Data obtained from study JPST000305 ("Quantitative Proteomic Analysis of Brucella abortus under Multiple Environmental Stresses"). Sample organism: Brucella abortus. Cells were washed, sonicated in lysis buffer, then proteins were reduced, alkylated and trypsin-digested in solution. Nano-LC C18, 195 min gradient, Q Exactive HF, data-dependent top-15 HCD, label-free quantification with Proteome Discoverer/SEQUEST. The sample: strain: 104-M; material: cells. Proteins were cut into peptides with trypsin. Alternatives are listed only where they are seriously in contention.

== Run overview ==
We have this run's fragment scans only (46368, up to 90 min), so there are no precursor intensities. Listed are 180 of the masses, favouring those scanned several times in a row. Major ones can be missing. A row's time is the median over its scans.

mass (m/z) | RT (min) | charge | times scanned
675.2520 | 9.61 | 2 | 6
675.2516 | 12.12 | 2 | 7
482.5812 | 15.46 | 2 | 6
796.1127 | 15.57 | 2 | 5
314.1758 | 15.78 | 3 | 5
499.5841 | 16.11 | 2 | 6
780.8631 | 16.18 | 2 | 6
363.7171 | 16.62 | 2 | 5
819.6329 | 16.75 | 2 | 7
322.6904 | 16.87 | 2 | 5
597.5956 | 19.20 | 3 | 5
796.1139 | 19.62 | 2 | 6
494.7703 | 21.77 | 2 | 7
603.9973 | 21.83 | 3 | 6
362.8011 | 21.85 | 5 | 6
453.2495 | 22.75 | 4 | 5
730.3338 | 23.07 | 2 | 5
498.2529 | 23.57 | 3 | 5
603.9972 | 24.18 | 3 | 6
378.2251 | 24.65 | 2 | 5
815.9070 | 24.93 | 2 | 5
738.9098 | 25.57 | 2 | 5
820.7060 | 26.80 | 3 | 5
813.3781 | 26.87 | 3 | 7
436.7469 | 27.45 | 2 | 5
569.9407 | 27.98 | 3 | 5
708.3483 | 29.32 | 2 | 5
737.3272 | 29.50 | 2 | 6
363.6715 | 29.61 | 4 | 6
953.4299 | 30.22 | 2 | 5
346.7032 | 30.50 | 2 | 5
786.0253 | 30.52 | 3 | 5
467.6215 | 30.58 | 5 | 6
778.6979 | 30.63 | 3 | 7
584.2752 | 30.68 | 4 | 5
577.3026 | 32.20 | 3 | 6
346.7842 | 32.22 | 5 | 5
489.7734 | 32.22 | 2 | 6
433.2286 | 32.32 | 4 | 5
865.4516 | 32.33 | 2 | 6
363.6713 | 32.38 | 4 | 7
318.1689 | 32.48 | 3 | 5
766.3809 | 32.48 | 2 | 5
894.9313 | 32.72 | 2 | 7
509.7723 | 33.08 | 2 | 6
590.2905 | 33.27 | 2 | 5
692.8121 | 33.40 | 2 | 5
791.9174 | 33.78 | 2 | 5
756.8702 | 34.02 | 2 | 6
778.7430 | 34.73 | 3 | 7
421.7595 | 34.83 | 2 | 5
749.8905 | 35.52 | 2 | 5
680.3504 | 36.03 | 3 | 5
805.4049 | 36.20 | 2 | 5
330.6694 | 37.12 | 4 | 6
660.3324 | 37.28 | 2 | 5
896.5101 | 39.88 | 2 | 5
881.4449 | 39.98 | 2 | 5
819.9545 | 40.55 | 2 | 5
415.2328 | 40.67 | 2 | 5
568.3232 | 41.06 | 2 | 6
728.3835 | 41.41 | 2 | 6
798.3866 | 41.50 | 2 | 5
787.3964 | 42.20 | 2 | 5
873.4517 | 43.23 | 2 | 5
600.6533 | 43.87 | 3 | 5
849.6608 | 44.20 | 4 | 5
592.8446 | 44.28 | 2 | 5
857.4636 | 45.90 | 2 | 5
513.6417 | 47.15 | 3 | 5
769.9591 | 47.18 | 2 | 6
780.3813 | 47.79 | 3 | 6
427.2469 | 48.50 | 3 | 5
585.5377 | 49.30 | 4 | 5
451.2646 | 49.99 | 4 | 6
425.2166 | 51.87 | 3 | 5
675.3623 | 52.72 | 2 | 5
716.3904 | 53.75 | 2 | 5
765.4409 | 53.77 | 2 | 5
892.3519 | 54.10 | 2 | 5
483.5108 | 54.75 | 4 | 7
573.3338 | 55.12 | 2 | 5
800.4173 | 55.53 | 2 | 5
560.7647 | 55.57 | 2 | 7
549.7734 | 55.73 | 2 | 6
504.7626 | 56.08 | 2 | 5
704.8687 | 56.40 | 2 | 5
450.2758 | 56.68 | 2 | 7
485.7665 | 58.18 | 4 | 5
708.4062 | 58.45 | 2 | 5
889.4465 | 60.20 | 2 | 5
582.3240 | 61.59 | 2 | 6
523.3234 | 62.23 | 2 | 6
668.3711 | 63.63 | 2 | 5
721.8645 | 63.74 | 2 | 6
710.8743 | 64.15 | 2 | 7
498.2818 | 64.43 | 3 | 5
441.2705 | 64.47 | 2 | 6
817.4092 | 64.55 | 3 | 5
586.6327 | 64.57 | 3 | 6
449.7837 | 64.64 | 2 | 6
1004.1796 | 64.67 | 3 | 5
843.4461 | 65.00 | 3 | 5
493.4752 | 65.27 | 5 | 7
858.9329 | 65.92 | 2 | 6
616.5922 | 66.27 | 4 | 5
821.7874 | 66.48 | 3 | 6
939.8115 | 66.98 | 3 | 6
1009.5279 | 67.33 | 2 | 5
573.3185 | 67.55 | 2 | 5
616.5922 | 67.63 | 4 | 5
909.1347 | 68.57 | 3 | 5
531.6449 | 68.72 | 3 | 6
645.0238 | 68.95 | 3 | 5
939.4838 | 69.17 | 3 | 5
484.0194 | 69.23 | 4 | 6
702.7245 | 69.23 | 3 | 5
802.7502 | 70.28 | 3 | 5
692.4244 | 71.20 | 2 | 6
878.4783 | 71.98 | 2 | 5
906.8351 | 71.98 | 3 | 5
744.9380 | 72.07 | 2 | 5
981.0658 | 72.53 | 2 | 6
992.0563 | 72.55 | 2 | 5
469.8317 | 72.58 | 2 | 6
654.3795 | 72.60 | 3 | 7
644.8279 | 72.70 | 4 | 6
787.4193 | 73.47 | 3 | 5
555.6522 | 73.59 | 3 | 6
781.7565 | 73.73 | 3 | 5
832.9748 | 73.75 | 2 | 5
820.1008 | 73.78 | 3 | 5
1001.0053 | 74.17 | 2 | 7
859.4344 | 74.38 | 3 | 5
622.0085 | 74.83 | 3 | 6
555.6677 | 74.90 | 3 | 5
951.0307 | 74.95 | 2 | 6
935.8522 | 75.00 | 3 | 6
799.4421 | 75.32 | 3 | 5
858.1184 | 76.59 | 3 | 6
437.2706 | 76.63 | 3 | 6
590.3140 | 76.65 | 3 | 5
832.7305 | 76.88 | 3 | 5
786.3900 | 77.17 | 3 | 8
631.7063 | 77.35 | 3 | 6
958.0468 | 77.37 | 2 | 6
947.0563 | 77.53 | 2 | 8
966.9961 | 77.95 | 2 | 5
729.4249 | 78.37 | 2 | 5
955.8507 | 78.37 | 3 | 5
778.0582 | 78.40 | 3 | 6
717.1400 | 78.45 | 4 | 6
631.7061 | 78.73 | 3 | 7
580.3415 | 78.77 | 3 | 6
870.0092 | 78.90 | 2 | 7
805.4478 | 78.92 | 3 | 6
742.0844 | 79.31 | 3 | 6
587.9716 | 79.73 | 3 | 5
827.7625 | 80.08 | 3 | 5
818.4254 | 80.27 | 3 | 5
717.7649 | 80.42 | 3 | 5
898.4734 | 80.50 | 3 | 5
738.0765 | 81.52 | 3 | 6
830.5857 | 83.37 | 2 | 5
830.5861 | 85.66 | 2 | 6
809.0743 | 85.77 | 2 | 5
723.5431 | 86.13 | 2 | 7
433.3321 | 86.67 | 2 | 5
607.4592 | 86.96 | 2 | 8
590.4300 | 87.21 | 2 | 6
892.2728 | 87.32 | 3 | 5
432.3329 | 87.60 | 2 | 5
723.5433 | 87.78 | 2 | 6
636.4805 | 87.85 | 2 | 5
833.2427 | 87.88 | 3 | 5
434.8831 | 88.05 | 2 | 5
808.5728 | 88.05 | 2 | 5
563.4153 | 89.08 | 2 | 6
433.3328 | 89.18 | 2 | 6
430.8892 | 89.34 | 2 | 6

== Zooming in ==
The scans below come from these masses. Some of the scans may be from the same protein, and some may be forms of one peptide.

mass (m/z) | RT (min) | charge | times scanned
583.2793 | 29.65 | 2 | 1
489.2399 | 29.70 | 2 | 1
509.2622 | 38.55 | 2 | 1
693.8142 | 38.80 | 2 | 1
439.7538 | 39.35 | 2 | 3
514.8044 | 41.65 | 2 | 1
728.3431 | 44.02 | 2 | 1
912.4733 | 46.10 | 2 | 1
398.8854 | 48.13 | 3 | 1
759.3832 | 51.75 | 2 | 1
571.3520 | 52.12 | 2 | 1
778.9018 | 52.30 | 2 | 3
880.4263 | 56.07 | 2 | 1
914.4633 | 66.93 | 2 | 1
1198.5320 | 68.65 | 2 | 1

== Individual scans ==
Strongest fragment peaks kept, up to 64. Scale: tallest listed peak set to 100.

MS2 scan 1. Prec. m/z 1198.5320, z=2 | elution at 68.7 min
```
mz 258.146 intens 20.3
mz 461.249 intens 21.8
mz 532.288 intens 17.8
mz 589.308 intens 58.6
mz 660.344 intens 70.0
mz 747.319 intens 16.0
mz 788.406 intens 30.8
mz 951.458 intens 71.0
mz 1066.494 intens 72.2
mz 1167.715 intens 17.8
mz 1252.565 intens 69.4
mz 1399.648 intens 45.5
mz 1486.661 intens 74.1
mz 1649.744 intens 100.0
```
Assignments:
* 461.25 = y3 +WQK
* 532.29 = y4 +A
* 589.31 = y5 +G
* 660.34 = y6 +A
* 788.41 = y7 +Q
* 951.46 = y8 +Y
* 1066.49 = y9 +D
* 1252.57 = y10 +W
* 1399.65 = y11 +F
* 1486.66 = y12 +S
* 1649.74 = y13 +Y
* 747.32 = b8
* 258.15 = y2-NH3
Best candidate: ASTDESGVYSFWDYQAGAWQK - firm, 99%
Source protein: Xth-1, exodeoxyribonuclease III (xth-1, Q57DN4)

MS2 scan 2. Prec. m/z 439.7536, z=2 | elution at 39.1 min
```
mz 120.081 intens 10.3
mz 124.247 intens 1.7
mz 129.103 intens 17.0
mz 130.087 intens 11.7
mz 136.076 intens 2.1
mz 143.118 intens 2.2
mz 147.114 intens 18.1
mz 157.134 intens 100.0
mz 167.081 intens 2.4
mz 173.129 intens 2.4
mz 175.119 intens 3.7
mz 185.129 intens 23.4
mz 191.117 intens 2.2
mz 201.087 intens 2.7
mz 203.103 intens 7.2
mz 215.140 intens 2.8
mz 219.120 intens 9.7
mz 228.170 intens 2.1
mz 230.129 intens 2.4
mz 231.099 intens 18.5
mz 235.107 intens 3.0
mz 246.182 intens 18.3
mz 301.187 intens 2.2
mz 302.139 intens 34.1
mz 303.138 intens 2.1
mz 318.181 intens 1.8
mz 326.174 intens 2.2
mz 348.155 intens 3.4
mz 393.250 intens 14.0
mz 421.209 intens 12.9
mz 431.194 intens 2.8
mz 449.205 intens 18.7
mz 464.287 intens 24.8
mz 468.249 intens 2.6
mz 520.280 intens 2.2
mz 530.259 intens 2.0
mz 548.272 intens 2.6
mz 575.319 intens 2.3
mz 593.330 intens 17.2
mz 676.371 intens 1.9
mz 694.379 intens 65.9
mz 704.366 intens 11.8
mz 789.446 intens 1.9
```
Assignments:
* 147.11 = y1 +K
* 246.18 = y2 +V
* 393.25 = y3 +F
* 464.29 = y4 +A
* 593.33 = y5 +E
* 694.38 = y6 +T
* 185.13 = b2 +AL
* 129.10 = y1-H2O
* 130.09 = y1-NH3
* 228.17 = y2-H2O
* 575.32 = y5-H2O
* 676.37 = y6-H2O
* 789.45 = y7-H2O
* 468.25 = b5-H2O
* 157.13 = a2
* 201.09 = internal EA
* 203.10 = internal TE-CO
* 215.14 = internal LT
* 231.10 = internal TE
* 318.18 = internal AFV
* 348.16 = internal EAF
* 449.21 = internal TEAF
* 120.08 = imm F
Best candidate: ALTEAFVK - firm, 99%
Source protein: ABC transporter, periplasmic substrate-binding protein (BruAb2_0753, Q577M9)

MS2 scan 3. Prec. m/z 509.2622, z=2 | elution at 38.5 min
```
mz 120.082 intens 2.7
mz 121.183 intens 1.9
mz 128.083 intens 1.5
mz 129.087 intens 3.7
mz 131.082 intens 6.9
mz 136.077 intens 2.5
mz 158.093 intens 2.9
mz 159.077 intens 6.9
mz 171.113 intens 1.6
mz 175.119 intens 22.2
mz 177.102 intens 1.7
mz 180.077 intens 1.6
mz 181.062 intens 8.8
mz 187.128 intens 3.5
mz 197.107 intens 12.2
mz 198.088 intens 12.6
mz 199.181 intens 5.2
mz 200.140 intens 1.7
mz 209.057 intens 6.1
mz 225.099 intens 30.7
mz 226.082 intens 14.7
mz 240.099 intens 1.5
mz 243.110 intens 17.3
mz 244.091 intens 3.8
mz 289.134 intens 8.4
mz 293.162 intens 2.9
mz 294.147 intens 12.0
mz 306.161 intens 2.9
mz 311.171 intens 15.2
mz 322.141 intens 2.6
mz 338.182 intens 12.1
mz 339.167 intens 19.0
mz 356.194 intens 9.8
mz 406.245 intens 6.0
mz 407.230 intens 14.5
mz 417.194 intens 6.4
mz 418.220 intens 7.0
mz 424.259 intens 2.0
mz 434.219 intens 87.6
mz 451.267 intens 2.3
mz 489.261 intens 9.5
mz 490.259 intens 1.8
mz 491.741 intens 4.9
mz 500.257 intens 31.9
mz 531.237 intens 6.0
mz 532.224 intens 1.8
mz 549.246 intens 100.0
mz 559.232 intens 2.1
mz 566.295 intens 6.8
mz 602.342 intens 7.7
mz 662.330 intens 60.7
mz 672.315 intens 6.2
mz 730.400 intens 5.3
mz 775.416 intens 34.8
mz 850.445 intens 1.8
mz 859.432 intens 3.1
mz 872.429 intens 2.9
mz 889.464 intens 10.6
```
Assignments:
* 175.12 = y1 +R
* 306.16 = y2 +M
* 434.22 = y4 +GA
* 549.25 = y5 +D
* 662.33 = y6 +I
* 775.42 = y7 +L
* 889.46 = y8 +N
* 243.11 = b2 +QN
* 356.19 = b3 +L
* 158.09 = y1-NH3
* 289.13 = y2-NH3
* 417.19 = y4-NH3
* 531.24 = y5-H2O
* 532.22 = y5-NH3
* 872.43 = y8-NH3
* 225.10 = b2-H2O
* 226.08 = b2-NH3
* 338.18 = b3-H2O
* 339.17 = b3-NH3
* 451.27 = b4-H2O
* 566.30 = b5-H2O
* 500.26 = parent-H2O 2+
Best candidate: QNLIDGAMR - firm, 99%
Source protein: ABC transporter, periplasmic substrate-binding protein (BruAb2_0753, Q577M9)

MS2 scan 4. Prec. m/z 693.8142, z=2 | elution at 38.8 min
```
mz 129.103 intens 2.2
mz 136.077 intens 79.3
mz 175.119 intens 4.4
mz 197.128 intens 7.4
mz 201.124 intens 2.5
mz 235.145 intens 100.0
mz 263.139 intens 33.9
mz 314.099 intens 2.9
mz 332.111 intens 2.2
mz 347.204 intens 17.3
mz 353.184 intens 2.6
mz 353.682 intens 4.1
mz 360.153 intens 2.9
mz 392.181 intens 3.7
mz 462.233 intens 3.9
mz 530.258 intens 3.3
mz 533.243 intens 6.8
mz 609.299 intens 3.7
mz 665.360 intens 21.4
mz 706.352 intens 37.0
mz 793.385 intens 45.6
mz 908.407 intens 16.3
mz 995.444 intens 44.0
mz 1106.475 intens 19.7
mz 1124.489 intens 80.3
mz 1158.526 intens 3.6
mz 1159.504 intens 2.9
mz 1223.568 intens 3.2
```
Assignments:
* 175.12 = y1 +R
* 347.20 = y3 +TA
* 462.23 = y4 +D
* 609.30 = y5 +F
* 706.35 = y6 +P
* 353.68 = y6 2+
* 793.39 = y7 +S
* 908.41 = y8 +D
* 995.44 = y9 +S
* 1124.49 = y10 +E
* 1223.57 = y11 +V
* 263.14 = b2 +YV
* 392.18 = b3 +E
* 1106.48 = y10-H2O
* 235.15 = a2
* 314.10 = internal ESD-H2O
* 332.11 = internal ESD
* 360.15 = internal PFD
* 136.08 = imm Y
Best candidate: YVESDSPFDTAR - firm, 99%
Source protein: ABC transporter, periplasmic substrate-binding protein (BruAb2_0753, Q577M9)

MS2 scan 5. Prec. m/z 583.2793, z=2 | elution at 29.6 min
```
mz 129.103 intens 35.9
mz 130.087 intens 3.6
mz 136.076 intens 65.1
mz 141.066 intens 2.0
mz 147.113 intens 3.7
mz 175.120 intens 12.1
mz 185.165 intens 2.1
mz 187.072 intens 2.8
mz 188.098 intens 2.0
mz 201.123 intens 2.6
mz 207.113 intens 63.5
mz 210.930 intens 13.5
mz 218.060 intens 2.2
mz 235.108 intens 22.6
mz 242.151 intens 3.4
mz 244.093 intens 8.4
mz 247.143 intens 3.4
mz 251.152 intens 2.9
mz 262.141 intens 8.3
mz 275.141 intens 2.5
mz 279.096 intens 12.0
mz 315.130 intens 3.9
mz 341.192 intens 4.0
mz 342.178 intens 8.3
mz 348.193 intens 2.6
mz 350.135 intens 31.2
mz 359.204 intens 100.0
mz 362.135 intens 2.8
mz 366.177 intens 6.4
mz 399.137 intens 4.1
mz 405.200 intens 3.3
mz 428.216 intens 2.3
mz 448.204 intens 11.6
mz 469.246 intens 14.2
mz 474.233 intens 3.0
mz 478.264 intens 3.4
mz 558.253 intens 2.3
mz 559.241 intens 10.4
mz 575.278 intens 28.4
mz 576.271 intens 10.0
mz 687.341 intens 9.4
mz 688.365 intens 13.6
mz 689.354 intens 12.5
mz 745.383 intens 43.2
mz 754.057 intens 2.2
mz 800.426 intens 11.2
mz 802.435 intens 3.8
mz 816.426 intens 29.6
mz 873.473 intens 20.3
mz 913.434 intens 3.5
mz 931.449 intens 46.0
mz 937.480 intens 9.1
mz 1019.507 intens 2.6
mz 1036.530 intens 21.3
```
Assignments:
* 175.12 = y1 +R
* 359.20 = y3 +PS
* 474.23 = y4 +D
* 575.28 = y5 +T
* 688.37 = y6 +L
* 745.38 = y7 +G
* 816.43 = y8 +A
* 931.45 = y9 +D
* 235.11 = b2 +AY
* 350.14 = b3 +D
* 341.19 = y3-H2O
* 342.18 = y3-NH3
* 558.25 = y5-NH3
* 913.43 = y9-H2O
* 207.11 = a2
* 187.07 = internal DA
* 242.15 = internal AGL
* 244.09 = internal DAG
* 279.10 = internal YD
* 136.08 = imm Y
Best candidate: AYDAGLTDPSR - firm, 99%
Source protein: ABC transporter, periplasmic substrate-binding protein (BruAb2_0753, Q577M9)
Looks chimeric with: KYALLQGEDK, charge 2, m/z 582.82; its peaks: y1 147.11, y2 262.14, y4 448.20, y7 802.44, y8 873.47, y9 1036.53

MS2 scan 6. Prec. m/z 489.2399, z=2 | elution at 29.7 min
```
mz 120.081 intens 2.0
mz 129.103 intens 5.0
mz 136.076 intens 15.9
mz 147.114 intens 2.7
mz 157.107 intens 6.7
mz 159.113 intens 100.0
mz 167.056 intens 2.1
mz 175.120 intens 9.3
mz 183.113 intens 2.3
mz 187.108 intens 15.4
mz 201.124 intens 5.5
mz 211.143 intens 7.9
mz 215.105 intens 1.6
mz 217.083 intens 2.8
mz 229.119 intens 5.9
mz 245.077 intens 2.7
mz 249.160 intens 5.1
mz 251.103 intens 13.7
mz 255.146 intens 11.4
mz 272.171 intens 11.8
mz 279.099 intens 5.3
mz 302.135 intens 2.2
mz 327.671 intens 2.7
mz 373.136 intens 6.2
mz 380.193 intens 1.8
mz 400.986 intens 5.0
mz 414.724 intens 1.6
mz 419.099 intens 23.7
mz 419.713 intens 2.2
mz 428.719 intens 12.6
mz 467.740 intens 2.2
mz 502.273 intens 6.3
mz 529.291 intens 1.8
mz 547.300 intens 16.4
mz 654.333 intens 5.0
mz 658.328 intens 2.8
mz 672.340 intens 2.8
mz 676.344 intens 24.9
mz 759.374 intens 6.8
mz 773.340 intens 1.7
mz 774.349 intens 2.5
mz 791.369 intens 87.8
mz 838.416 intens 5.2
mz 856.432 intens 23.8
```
Assignments:
* 175.12 = y1 +R
* 272.17 = y2 +P
* 547.30 = y4 +QF
* 676.34 = y5 +E
* 791.37 = y6 +D
* 187.11 = b2 +SV
* 302.14 = b3 +D
* 157.11 = y1-H2O
* 255.15 = y2-NH3
* 529.29 = y4-H2O
* 658.33 = y5-H2O
* 774.35 = y6-NH3
* 159.11 = a2
* 217.08 = internal DE-CO
* 245.08 = internal DE
* 373.14 = internal DEQ
* 120.08 = imm F
Best candidate: SVDEQFPR - firm, 99%
Source protein: Xth-1, exodeoxyribonuclease III (xth-1, Q57DN4)

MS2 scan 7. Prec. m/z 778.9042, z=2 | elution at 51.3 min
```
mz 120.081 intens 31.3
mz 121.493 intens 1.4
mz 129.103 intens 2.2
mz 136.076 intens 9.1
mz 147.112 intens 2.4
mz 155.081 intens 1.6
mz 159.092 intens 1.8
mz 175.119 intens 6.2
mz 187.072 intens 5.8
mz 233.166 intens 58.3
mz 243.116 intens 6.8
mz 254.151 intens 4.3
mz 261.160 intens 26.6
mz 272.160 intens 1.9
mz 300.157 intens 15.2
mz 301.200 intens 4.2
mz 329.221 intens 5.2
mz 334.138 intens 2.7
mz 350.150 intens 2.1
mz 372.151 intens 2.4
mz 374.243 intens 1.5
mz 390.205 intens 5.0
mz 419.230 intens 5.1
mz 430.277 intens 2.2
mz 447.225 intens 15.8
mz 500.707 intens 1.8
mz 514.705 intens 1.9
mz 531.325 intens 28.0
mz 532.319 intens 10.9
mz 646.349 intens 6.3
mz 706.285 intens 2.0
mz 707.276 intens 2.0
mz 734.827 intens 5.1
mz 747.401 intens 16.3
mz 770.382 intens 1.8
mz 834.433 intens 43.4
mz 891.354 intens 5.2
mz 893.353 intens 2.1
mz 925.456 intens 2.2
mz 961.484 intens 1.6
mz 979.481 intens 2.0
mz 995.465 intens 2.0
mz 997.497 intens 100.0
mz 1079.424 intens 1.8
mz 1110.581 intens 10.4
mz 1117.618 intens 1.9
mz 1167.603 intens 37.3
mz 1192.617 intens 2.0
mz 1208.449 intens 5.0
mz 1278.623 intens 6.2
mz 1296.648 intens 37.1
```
Assignments:
* 175.12 = y1 +R
* 430.28 = y4 +GVV
* 531.33 = y5 +T
* 646.35 = y6 +D
* 747.40 = y7 +T
* 834.43 = y8 +S
* 997.50 = y9 +Y
* 1110.58 = y10 +I
* 1167.60 = y11 +G
* 1296.65 = y12 +E
* 261.16 = b2 +FI
* 390.21 = b3 +E
* 447.23 = b4 +G
* 979.48 = y9-H2O
* 233.17 = a2
* 419.23 = a4
* 770.38 = parent-NH3 2+
* 187.07 = internal EG
* 300.16 = internal IEG
* 120.08 = imm F
* 136.08 = imm Y
Best candidate: FIEGIYSTDTGVVR - firm, 99%
Source protein: Xth-1, exodeoxyribonuclease III (xth-1, Q57DN4)

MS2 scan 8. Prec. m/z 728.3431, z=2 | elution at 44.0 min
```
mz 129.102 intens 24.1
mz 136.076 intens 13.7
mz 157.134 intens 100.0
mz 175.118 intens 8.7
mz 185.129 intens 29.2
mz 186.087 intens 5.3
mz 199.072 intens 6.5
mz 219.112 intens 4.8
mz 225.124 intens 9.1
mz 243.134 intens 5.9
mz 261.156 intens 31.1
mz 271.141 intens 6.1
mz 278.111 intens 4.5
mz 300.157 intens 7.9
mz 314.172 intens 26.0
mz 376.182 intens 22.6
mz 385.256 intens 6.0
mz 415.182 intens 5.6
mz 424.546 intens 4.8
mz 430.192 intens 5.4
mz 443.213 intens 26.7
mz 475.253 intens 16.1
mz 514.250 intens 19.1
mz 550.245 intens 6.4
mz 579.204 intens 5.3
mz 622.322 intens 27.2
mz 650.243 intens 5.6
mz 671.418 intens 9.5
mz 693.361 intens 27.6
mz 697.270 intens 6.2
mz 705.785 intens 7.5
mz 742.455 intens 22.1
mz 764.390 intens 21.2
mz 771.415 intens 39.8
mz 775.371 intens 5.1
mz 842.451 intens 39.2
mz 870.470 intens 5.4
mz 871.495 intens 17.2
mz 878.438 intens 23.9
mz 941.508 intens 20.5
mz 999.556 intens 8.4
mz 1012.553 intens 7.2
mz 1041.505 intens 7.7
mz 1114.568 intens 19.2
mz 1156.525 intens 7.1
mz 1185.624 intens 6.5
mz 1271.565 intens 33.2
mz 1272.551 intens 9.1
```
Assignments:
* 261.16 = y2 +NK
* 376.18 = y3 +D
* 475.25 = y4 +V
* 622.32 = y5 +F
* 693.36 = y6 +A
* 764.39 = y7 +A
* 878.44 = y8 +N
* 1041.51 = y9 +Y
* 1156.53 = y10 +D
* 1271.57 = y11 +D
* 185.13 = b2 +AI
* 300.16 = b3 +D
* 415.18 = b4 +D
* 129.10 = y1-H2O
* 157.13 = a2
* 186.09 = internal NA
* 219.11 = internal AF
* 136.08 = imm Y
Best candidate: AIDDYNAAFVDNK - firm, 99%
Source protein: ABC transporter, periplasmic substrate-binding protein (BruAb2_0753, Q577M9)

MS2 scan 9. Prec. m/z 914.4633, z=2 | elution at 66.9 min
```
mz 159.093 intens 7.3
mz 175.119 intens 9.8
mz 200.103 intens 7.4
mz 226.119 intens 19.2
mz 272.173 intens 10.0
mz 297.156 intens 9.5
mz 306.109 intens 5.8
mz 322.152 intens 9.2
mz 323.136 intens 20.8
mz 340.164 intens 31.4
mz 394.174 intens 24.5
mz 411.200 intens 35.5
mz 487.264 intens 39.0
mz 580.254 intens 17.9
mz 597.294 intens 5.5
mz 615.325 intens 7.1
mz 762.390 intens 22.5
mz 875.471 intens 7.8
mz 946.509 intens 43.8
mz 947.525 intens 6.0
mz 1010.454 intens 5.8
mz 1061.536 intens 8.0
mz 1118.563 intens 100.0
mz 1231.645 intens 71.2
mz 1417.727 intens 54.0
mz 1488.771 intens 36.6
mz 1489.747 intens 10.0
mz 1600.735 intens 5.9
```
Assignments:
* 175.12 = y1 +R
* 487.26 = y4 +PQS
* 615.33 = y5 +Q
* 762.39 = y6 +F
* 875.47 = y7 +L
* 946.51 = y8 +A
* 1061.54 = y9 +D
* 1118.56 = y10 +G
* 1231.65 = y11 +L
* 1417.73 = y12 +W
* 1488.77 = y13 +A
* 340.16 = b3 +NPQ
* 411.20 = b4 +A
* 322.15 = b3-H2O
* 323.14 = b3-NH3
* 394.17 = b4-NH3
* 580.25 = b5-NH3
* 200.10 = internal QA
* 226.12 = internal PQ
* 297.16 = internal PQA
* 159.09 = imm W
Best candidate: NPQAWLGDALFQPQSR - firm, 99%
Source protein: Xth-1, exodeoxyribonuclease III (xth-1, Q57DN4)

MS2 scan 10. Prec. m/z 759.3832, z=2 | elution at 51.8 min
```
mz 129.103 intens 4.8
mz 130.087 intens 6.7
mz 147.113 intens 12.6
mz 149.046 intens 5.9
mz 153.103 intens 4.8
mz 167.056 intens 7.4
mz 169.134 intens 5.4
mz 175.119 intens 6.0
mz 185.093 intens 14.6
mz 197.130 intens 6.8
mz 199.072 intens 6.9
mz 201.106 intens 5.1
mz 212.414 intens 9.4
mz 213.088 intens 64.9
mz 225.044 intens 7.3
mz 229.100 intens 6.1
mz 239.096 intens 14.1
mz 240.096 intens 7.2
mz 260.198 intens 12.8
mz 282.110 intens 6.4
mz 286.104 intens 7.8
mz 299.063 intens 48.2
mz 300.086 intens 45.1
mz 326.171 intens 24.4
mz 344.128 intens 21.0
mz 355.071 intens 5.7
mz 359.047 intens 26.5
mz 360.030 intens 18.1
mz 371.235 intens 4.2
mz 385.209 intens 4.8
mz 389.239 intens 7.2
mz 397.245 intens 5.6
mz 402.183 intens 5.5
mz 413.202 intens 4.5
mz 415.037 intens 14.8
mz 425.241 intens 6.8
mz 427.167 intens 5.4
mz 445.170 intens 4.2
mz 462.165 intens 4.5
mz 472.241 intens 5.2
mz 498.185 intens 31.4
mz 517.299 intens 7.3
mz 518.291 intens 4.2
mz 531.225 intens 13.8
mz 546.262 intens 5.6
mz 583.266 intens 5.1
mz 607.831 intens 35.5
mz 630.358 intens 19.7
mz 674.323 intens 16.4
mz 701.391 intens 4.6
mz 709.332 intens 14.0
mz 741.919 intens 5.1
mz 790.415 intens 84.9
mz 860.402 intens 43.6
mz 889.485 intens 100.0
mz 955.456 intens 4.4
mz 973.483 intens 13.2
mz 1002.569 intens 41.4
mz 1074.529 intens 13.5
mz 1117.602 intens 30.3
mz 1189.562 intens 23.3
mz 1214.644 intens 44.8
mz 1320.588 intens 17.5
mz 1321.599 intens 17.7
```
Assignments:
* 147.11 = y1 +K
* 260.20 = y2 +I
* 389.24 = y3 +E
* 517.30 = y4 +Q
* 790.42 = y6 +C[Carbamidomethyl]L
* 889.49 = y7 +V
* 1002.57 = y8 +I
* 1117.60 = y9 +D
* 1214.64 = y10 +P
* 607.83 = y10 2+
* 129.10 = y1-H2O
* 130.09 = y1-NH3
* 371.24 = y3-H2O
* 199.07 = b2-H2O
* 286.10 = b3-H2O
* 498.19 = b5-H2O
* 185.09 = internal SP
* 213.09 = internal PD
* 326.17 = internal PDI
* 402.18 = internal C[Carbamidomethyl]LQ
* 413.20 = internal SPDI
* 425.24 = internal PDIV
* 531.23 = internal C[Carbamidomethyl]LQE
Best candidate: ESSPDIVC[Carbamidomethyl]LQEIK - firm, 99%
Source protein: Xth-1, exodeoxyribonuclease III (xth-1, Q57DN4)

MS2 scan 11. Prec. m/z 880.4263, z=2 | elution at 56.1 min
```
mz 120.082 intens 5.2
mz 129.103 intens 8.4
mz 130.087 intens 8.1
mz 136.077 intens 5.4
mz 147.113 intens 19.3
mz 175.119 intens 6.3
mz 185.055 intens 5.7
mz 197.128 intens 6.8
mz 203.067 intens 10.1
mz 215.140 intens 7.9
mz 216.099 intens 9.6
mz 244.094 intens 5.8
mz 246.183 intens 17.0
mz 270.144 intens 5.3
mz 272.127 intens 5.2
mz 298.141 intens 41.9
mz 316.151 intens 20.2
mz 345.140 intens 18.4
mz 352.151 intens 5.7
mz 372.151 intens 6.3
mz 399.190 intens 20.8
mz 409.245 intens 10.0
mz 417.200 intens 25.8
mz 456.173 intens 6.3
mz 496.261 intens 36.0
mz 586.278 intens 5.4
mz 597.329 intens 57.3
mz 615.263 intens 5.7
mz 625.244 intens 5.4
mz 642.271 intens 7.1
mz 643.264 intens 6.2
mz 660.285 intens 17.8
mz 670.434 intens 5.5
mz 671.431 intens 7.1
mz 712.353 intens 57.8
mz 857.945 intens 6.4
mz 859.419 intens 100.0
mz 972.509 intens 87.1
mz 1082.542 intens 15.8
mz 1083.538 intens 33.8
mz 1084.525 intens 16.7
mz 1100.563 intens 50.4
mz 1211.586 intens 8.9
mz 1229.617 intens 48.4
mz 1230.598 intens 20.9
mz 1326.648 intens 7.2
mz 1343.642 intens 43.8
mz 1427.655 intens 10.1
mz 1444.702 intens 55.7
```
Assignments:
* 147.11 = y1 +K
* 246.18 = y2 +V
* 409.25 = y3 +Y
* 597.33 = y5 +TS
* 712.35 = y6 +D
* 859.42 = y7 +F
* 972.51 = y8 +L
* 1100.56 = y9 +Q
* 1229.62 = y10 +E
* 1343.64 = y11 +N
* 1444.70 = y12 +T
* 203.07 = b2 +DS
* 316.15 = b3 +I
* 417.20 = b4 +T
* 660.29 = b6 +NE
* 129.10 = y1-H2O
* 130.09 = y1-NH3
* 1082.54 = y9-H2O
* 1083.54 = y9-NH3
* 1211.59 = y10-H2O
* 185.06 = b2-H2O
* 298.14 = b3-H2O
* 399.19 = b4-H2O
* 642.27 = b6-H2O
* 643.26 = b6-NH3
* 197.13 = internal IT-H2O
* 215.14 = internal IT
* 216.10 = internal TN
* 244.09 = internal NE
* 345.14 = internal TNE
* 352.15 = internal TSY
* 372.15 = internal NEQ
* 120.08 = imm F
* 136.08 = imm Y
Best candidate: DSITNEQLFDTSYVK - firm, 99%
Source protein: ABC transporter, periplasmic substrate-binding protein (BruAb2_0753, Q577M9)

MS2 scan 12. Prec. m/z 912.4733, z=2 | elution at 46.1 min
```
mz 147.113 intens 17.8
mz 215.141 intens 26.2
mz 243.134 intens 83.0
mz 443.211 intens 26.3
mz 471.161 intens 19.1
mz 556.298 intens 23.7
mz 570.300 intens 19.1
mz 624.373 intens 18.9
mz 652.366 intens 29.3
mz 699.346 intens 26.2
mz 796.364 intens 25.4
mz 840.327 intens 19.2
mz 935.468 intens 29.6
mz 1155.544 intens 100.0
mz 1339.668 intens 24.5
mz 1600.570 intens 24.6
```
Assignments:
* 147.11 = y1 +K
* 570.30 = y5
* 699.35 = y6 +E
* 935.47 = y8 +HV
* 1155.54 = y10 +GY
* 1339.67 = y12 +AL
* 243.13 = b2 +LE
* 556.30 = b5 +IEA
* 215.14 = a2
* 443.21 = internal EIEA
Best candidate: LEIEALGYHVETHGQK - firm, 99%
Source protein: Xth-1, exodeoxyribonuclease III (xth-1, Q57DN4)

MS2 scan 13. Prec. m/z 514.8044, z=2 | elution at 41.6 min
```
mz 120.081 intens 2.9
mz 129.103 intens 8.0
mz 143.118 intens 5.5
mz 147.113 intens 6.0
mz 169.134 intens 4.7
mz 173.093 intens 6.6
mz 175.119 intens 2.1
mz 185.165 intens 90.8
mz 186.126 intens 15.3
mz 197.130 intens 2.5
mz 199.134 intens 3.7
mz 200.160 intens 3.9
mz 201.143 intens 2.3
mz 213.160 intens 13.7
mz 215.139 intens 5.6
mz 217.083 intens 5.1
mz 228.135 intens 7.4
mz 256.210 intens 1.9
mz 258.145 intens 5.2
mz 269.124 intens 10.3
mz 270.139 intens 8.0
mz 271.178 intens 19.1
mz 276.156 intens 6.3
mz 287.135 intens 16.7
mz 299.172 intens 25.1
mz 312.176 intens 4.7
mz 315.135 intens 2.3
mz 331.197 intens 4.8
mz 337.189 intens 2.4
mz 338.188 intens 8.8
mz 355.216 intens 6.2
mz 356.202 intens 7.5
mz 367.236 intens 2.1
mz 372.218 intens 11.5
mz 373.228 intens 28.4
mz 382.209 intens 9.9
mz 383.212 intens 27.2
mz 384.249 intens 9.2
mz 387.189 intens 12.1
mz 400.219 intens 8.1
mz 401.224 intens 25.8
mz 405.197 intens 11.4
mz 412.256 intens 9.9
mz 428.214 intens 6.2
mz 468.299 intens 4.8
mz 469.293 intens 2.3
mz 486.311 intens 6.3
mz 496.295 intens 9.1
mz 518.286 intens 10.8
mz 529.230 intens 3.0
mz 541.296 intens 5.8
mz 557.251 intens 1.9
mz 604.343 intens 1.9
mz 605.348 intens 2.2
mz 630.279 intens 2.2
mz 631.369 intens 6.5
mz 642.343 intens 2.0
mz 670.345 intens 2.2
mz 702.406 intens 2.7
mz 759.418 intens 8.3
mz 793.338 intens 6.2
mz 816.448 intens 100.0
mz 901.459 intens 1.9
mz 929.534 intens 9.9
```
Assignments:
* 147.11 = y1 +K
* 276.16 = y2 +E
* 405.20 = y3 +E
* 518.29 = y4 +I
* 631.37 = y5 +L
* 702.41 = y6 +A
* 816.45 = y8 +GG
* 929.53 = y9 +I
* 213.16 = b2 +VI
* 129.10 = y1-H2O
* 258.15 = y2-H2O
* 387.19 = y3-H2O
* 400.22 = y8-NH3 2+
* 185.17 = a2
* 228.14 = internal IGG
* 299.17 = internal IGGA
Best candidate: VIGGALIEEK - firm, 99%
Source protein: ABC transporter, periplasmic substrate-binding protein (BruAb2_0753, Q577M9)

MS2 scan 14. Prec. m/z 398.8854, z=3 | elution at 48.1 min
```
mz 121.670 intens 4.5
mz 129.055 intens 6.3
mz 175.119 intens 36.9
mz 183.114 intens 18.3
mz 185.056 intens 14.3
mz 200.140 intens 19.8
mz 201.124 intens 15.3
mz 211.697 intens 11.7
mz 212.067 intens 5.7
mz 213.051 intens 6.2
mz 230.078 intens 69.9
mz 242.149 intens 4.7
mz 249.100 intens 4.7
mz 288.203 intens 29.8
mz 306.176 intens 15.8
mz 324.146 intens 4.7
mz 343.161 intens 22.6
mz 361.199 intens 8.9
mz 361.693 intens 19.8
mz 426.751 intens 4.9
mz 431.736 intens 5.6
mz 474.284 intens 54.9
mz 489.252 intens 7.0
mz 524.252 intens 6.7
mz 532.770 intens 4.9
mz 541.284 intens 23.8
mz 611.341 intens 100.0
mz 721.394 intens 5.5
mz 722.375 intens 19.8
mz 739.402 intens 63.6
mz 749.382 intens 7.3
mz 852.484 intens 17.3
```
Assignments:
* 175.12 = y1 +R
* 288.20 = y2 +L
* 474.28 = y3 +W
* 611.34 = y4 +H
* 306.18 = y4 2+
* 739.40 = y5 +Q
* 852.48 = y6 +L
* 426.75 = y6 2+
* 541.28 = y8 2+ +DN
* 343.16 = b3 +IDN
* 722.38 = y5-NH3
* 361.69 = y5-NH3 2+
* 532.77 = y8-NH3 2+
* 201.12 = a2
* 230.08 = internal DN
* 242.15 = internal LQ
* 324.15 = internal HW
Best candidate: IDNLQHWLR - firm, 99%
Source protein: Xth-1, exodeoxyribonuclease III (xth-1, Q57DN4)

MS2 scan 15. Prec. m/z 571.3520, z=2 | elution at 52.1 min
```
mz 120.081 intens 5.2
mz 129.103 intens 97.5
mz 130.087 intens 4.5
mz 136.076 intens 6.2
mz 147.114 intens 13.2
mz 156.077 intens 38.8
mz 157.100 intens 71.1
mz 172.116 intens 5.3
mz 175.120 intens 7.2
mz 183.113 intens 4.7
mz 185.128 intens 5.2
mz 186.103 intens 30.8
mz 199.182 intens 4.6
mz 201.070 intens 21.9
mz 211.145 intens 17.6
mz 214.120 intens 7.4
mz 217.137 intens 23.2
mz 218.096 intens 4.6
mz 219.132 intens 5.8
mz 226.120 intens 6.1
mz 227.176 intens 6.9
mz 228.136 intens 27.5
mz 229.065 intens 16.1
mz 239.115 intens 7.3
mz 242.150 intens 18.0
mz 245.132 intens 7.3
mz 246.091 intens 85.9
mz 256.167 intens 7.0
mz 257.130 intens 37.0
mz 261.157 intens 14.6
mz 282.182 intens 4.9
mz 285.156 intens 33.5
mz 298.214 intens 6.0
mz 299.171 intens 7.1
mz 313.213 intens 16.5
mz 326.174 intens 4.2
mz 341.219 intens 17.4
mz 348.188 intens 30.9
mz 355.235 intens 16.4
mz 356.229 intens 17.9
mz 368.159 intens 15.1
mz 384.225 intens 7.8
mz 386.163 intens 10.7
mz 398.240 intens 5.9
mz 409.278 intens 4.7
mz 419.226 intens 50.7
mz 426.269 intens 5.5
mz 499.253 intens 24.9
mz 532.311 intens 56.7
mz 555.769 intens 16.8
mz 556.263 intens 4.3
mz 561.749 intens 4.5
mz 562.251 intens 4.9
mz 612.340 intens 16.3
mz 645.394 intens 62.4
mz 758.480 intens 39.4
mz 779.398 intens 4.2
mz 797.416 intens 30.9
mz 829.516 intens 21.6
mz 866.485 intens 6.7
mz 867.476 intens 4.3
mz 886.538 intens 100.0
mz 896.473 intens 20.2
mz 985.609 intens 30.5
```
Assignments:
* 147.11 = y1 +K
* 261.16 = y2 +N
* 348.19 = y3 +S
* 419.23 = y4 +A
* 532.31 = y5 +L
* 645.39 = y6 +I
* 758.48 = y7 +I
* 829.52 = y8 +A
* 886.54 = y9 +G
* 985.61 = y10 +V
* 256.17 = b3 +GVV
* 384.23 = b5 +GA
* 130.09 = y1-NH3
* 129.10 = a2
* 356.23 = a5
* 185.13 = internal AI
* 199.18 = internal II-CO
* 227.18 = internal II
* 228.14 = internal VGA
* 242.15 = internal GAI
* 298.21 = internal AII
* 341.22 = internal VGAI
* 355.24 = internal GAII
Best candidate: GVVGAIILASNK - firm, 99%
Source protein: ABC transporter, periplasmic substrate-binding protein (BruAb2_0753, Q577M9)

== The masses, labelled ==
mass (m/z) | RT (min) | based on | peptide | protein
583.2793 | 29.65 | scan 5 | AYDAGLTDPSR | ABC transporter, periplasmic substrate-binding protein (Q577M9)
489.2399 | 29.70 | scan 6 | SVDEQFPR | xth-1
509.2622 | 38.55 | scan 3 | QNLIDGAMR | ABC transporter, periplasmic substrate-binding protein (Q577M9)
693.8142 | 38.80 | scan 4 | YVESDSPFDTAR | ABC transporter, periplasmic substrate-binding protein (Q577M9)
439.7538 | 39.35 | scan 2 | ALTEAFVK | ABC transporter, periplasmic substrate-binding protein (Q577M9)
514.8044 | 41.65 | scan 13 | VIGGALIEEK | ABC transporter, periplasmic substrate-binding protein (Q577M9)
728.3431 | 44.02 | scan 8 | AIDDYNAAFVDNK | ABC transporter, periplasmic substrate-binding protein (Q577M9)
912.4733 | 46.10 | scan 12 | LEIEALGYHVETHGQK | xth-1
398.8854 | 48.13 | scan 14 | IDNLQHWLR | xth-1
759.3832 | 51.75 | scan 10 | ESSPDIVC[Carbamidomethyl]LQEIK | xth-1
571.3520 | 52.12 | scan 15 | GVVGAIILASNK | ABC transporter, periplasmic substrate-binding protein (Q577M9)
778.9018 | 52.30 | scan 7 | FIEGIYSTDTGVVR | xth-1
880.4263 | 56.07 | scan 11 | DSITNEQLFDTSYVK | ABC transporter, periplasmic substrate-binding protein (Q577M9)
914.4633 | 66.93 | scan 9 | NPQAWLGDALFQPQSR | xth-1
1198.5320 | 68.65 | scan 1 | ASTDESGVYSFWDYQAGAWQK | xth-1

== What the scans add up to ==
- Scans 1, 6, 7, 9, 10, 12 and 14: 7 peptides of Xth-1, exodeoxyribonuclease III (xth-1, Q57DN4). These scans cover residues 15-60, 91-104, 162-177 and 194-214 of its 260 residues.
- Scans 2, 3, 4, 5, 8, 11, 13 and 15: 8 peptides of ABC transporter, periplasmic substrate-binding protein (BruAb2_0753, Q577M9). These scans cover residues 103-135, 237-244, 249-261, 277-297 and 324-338 of its 340 residues.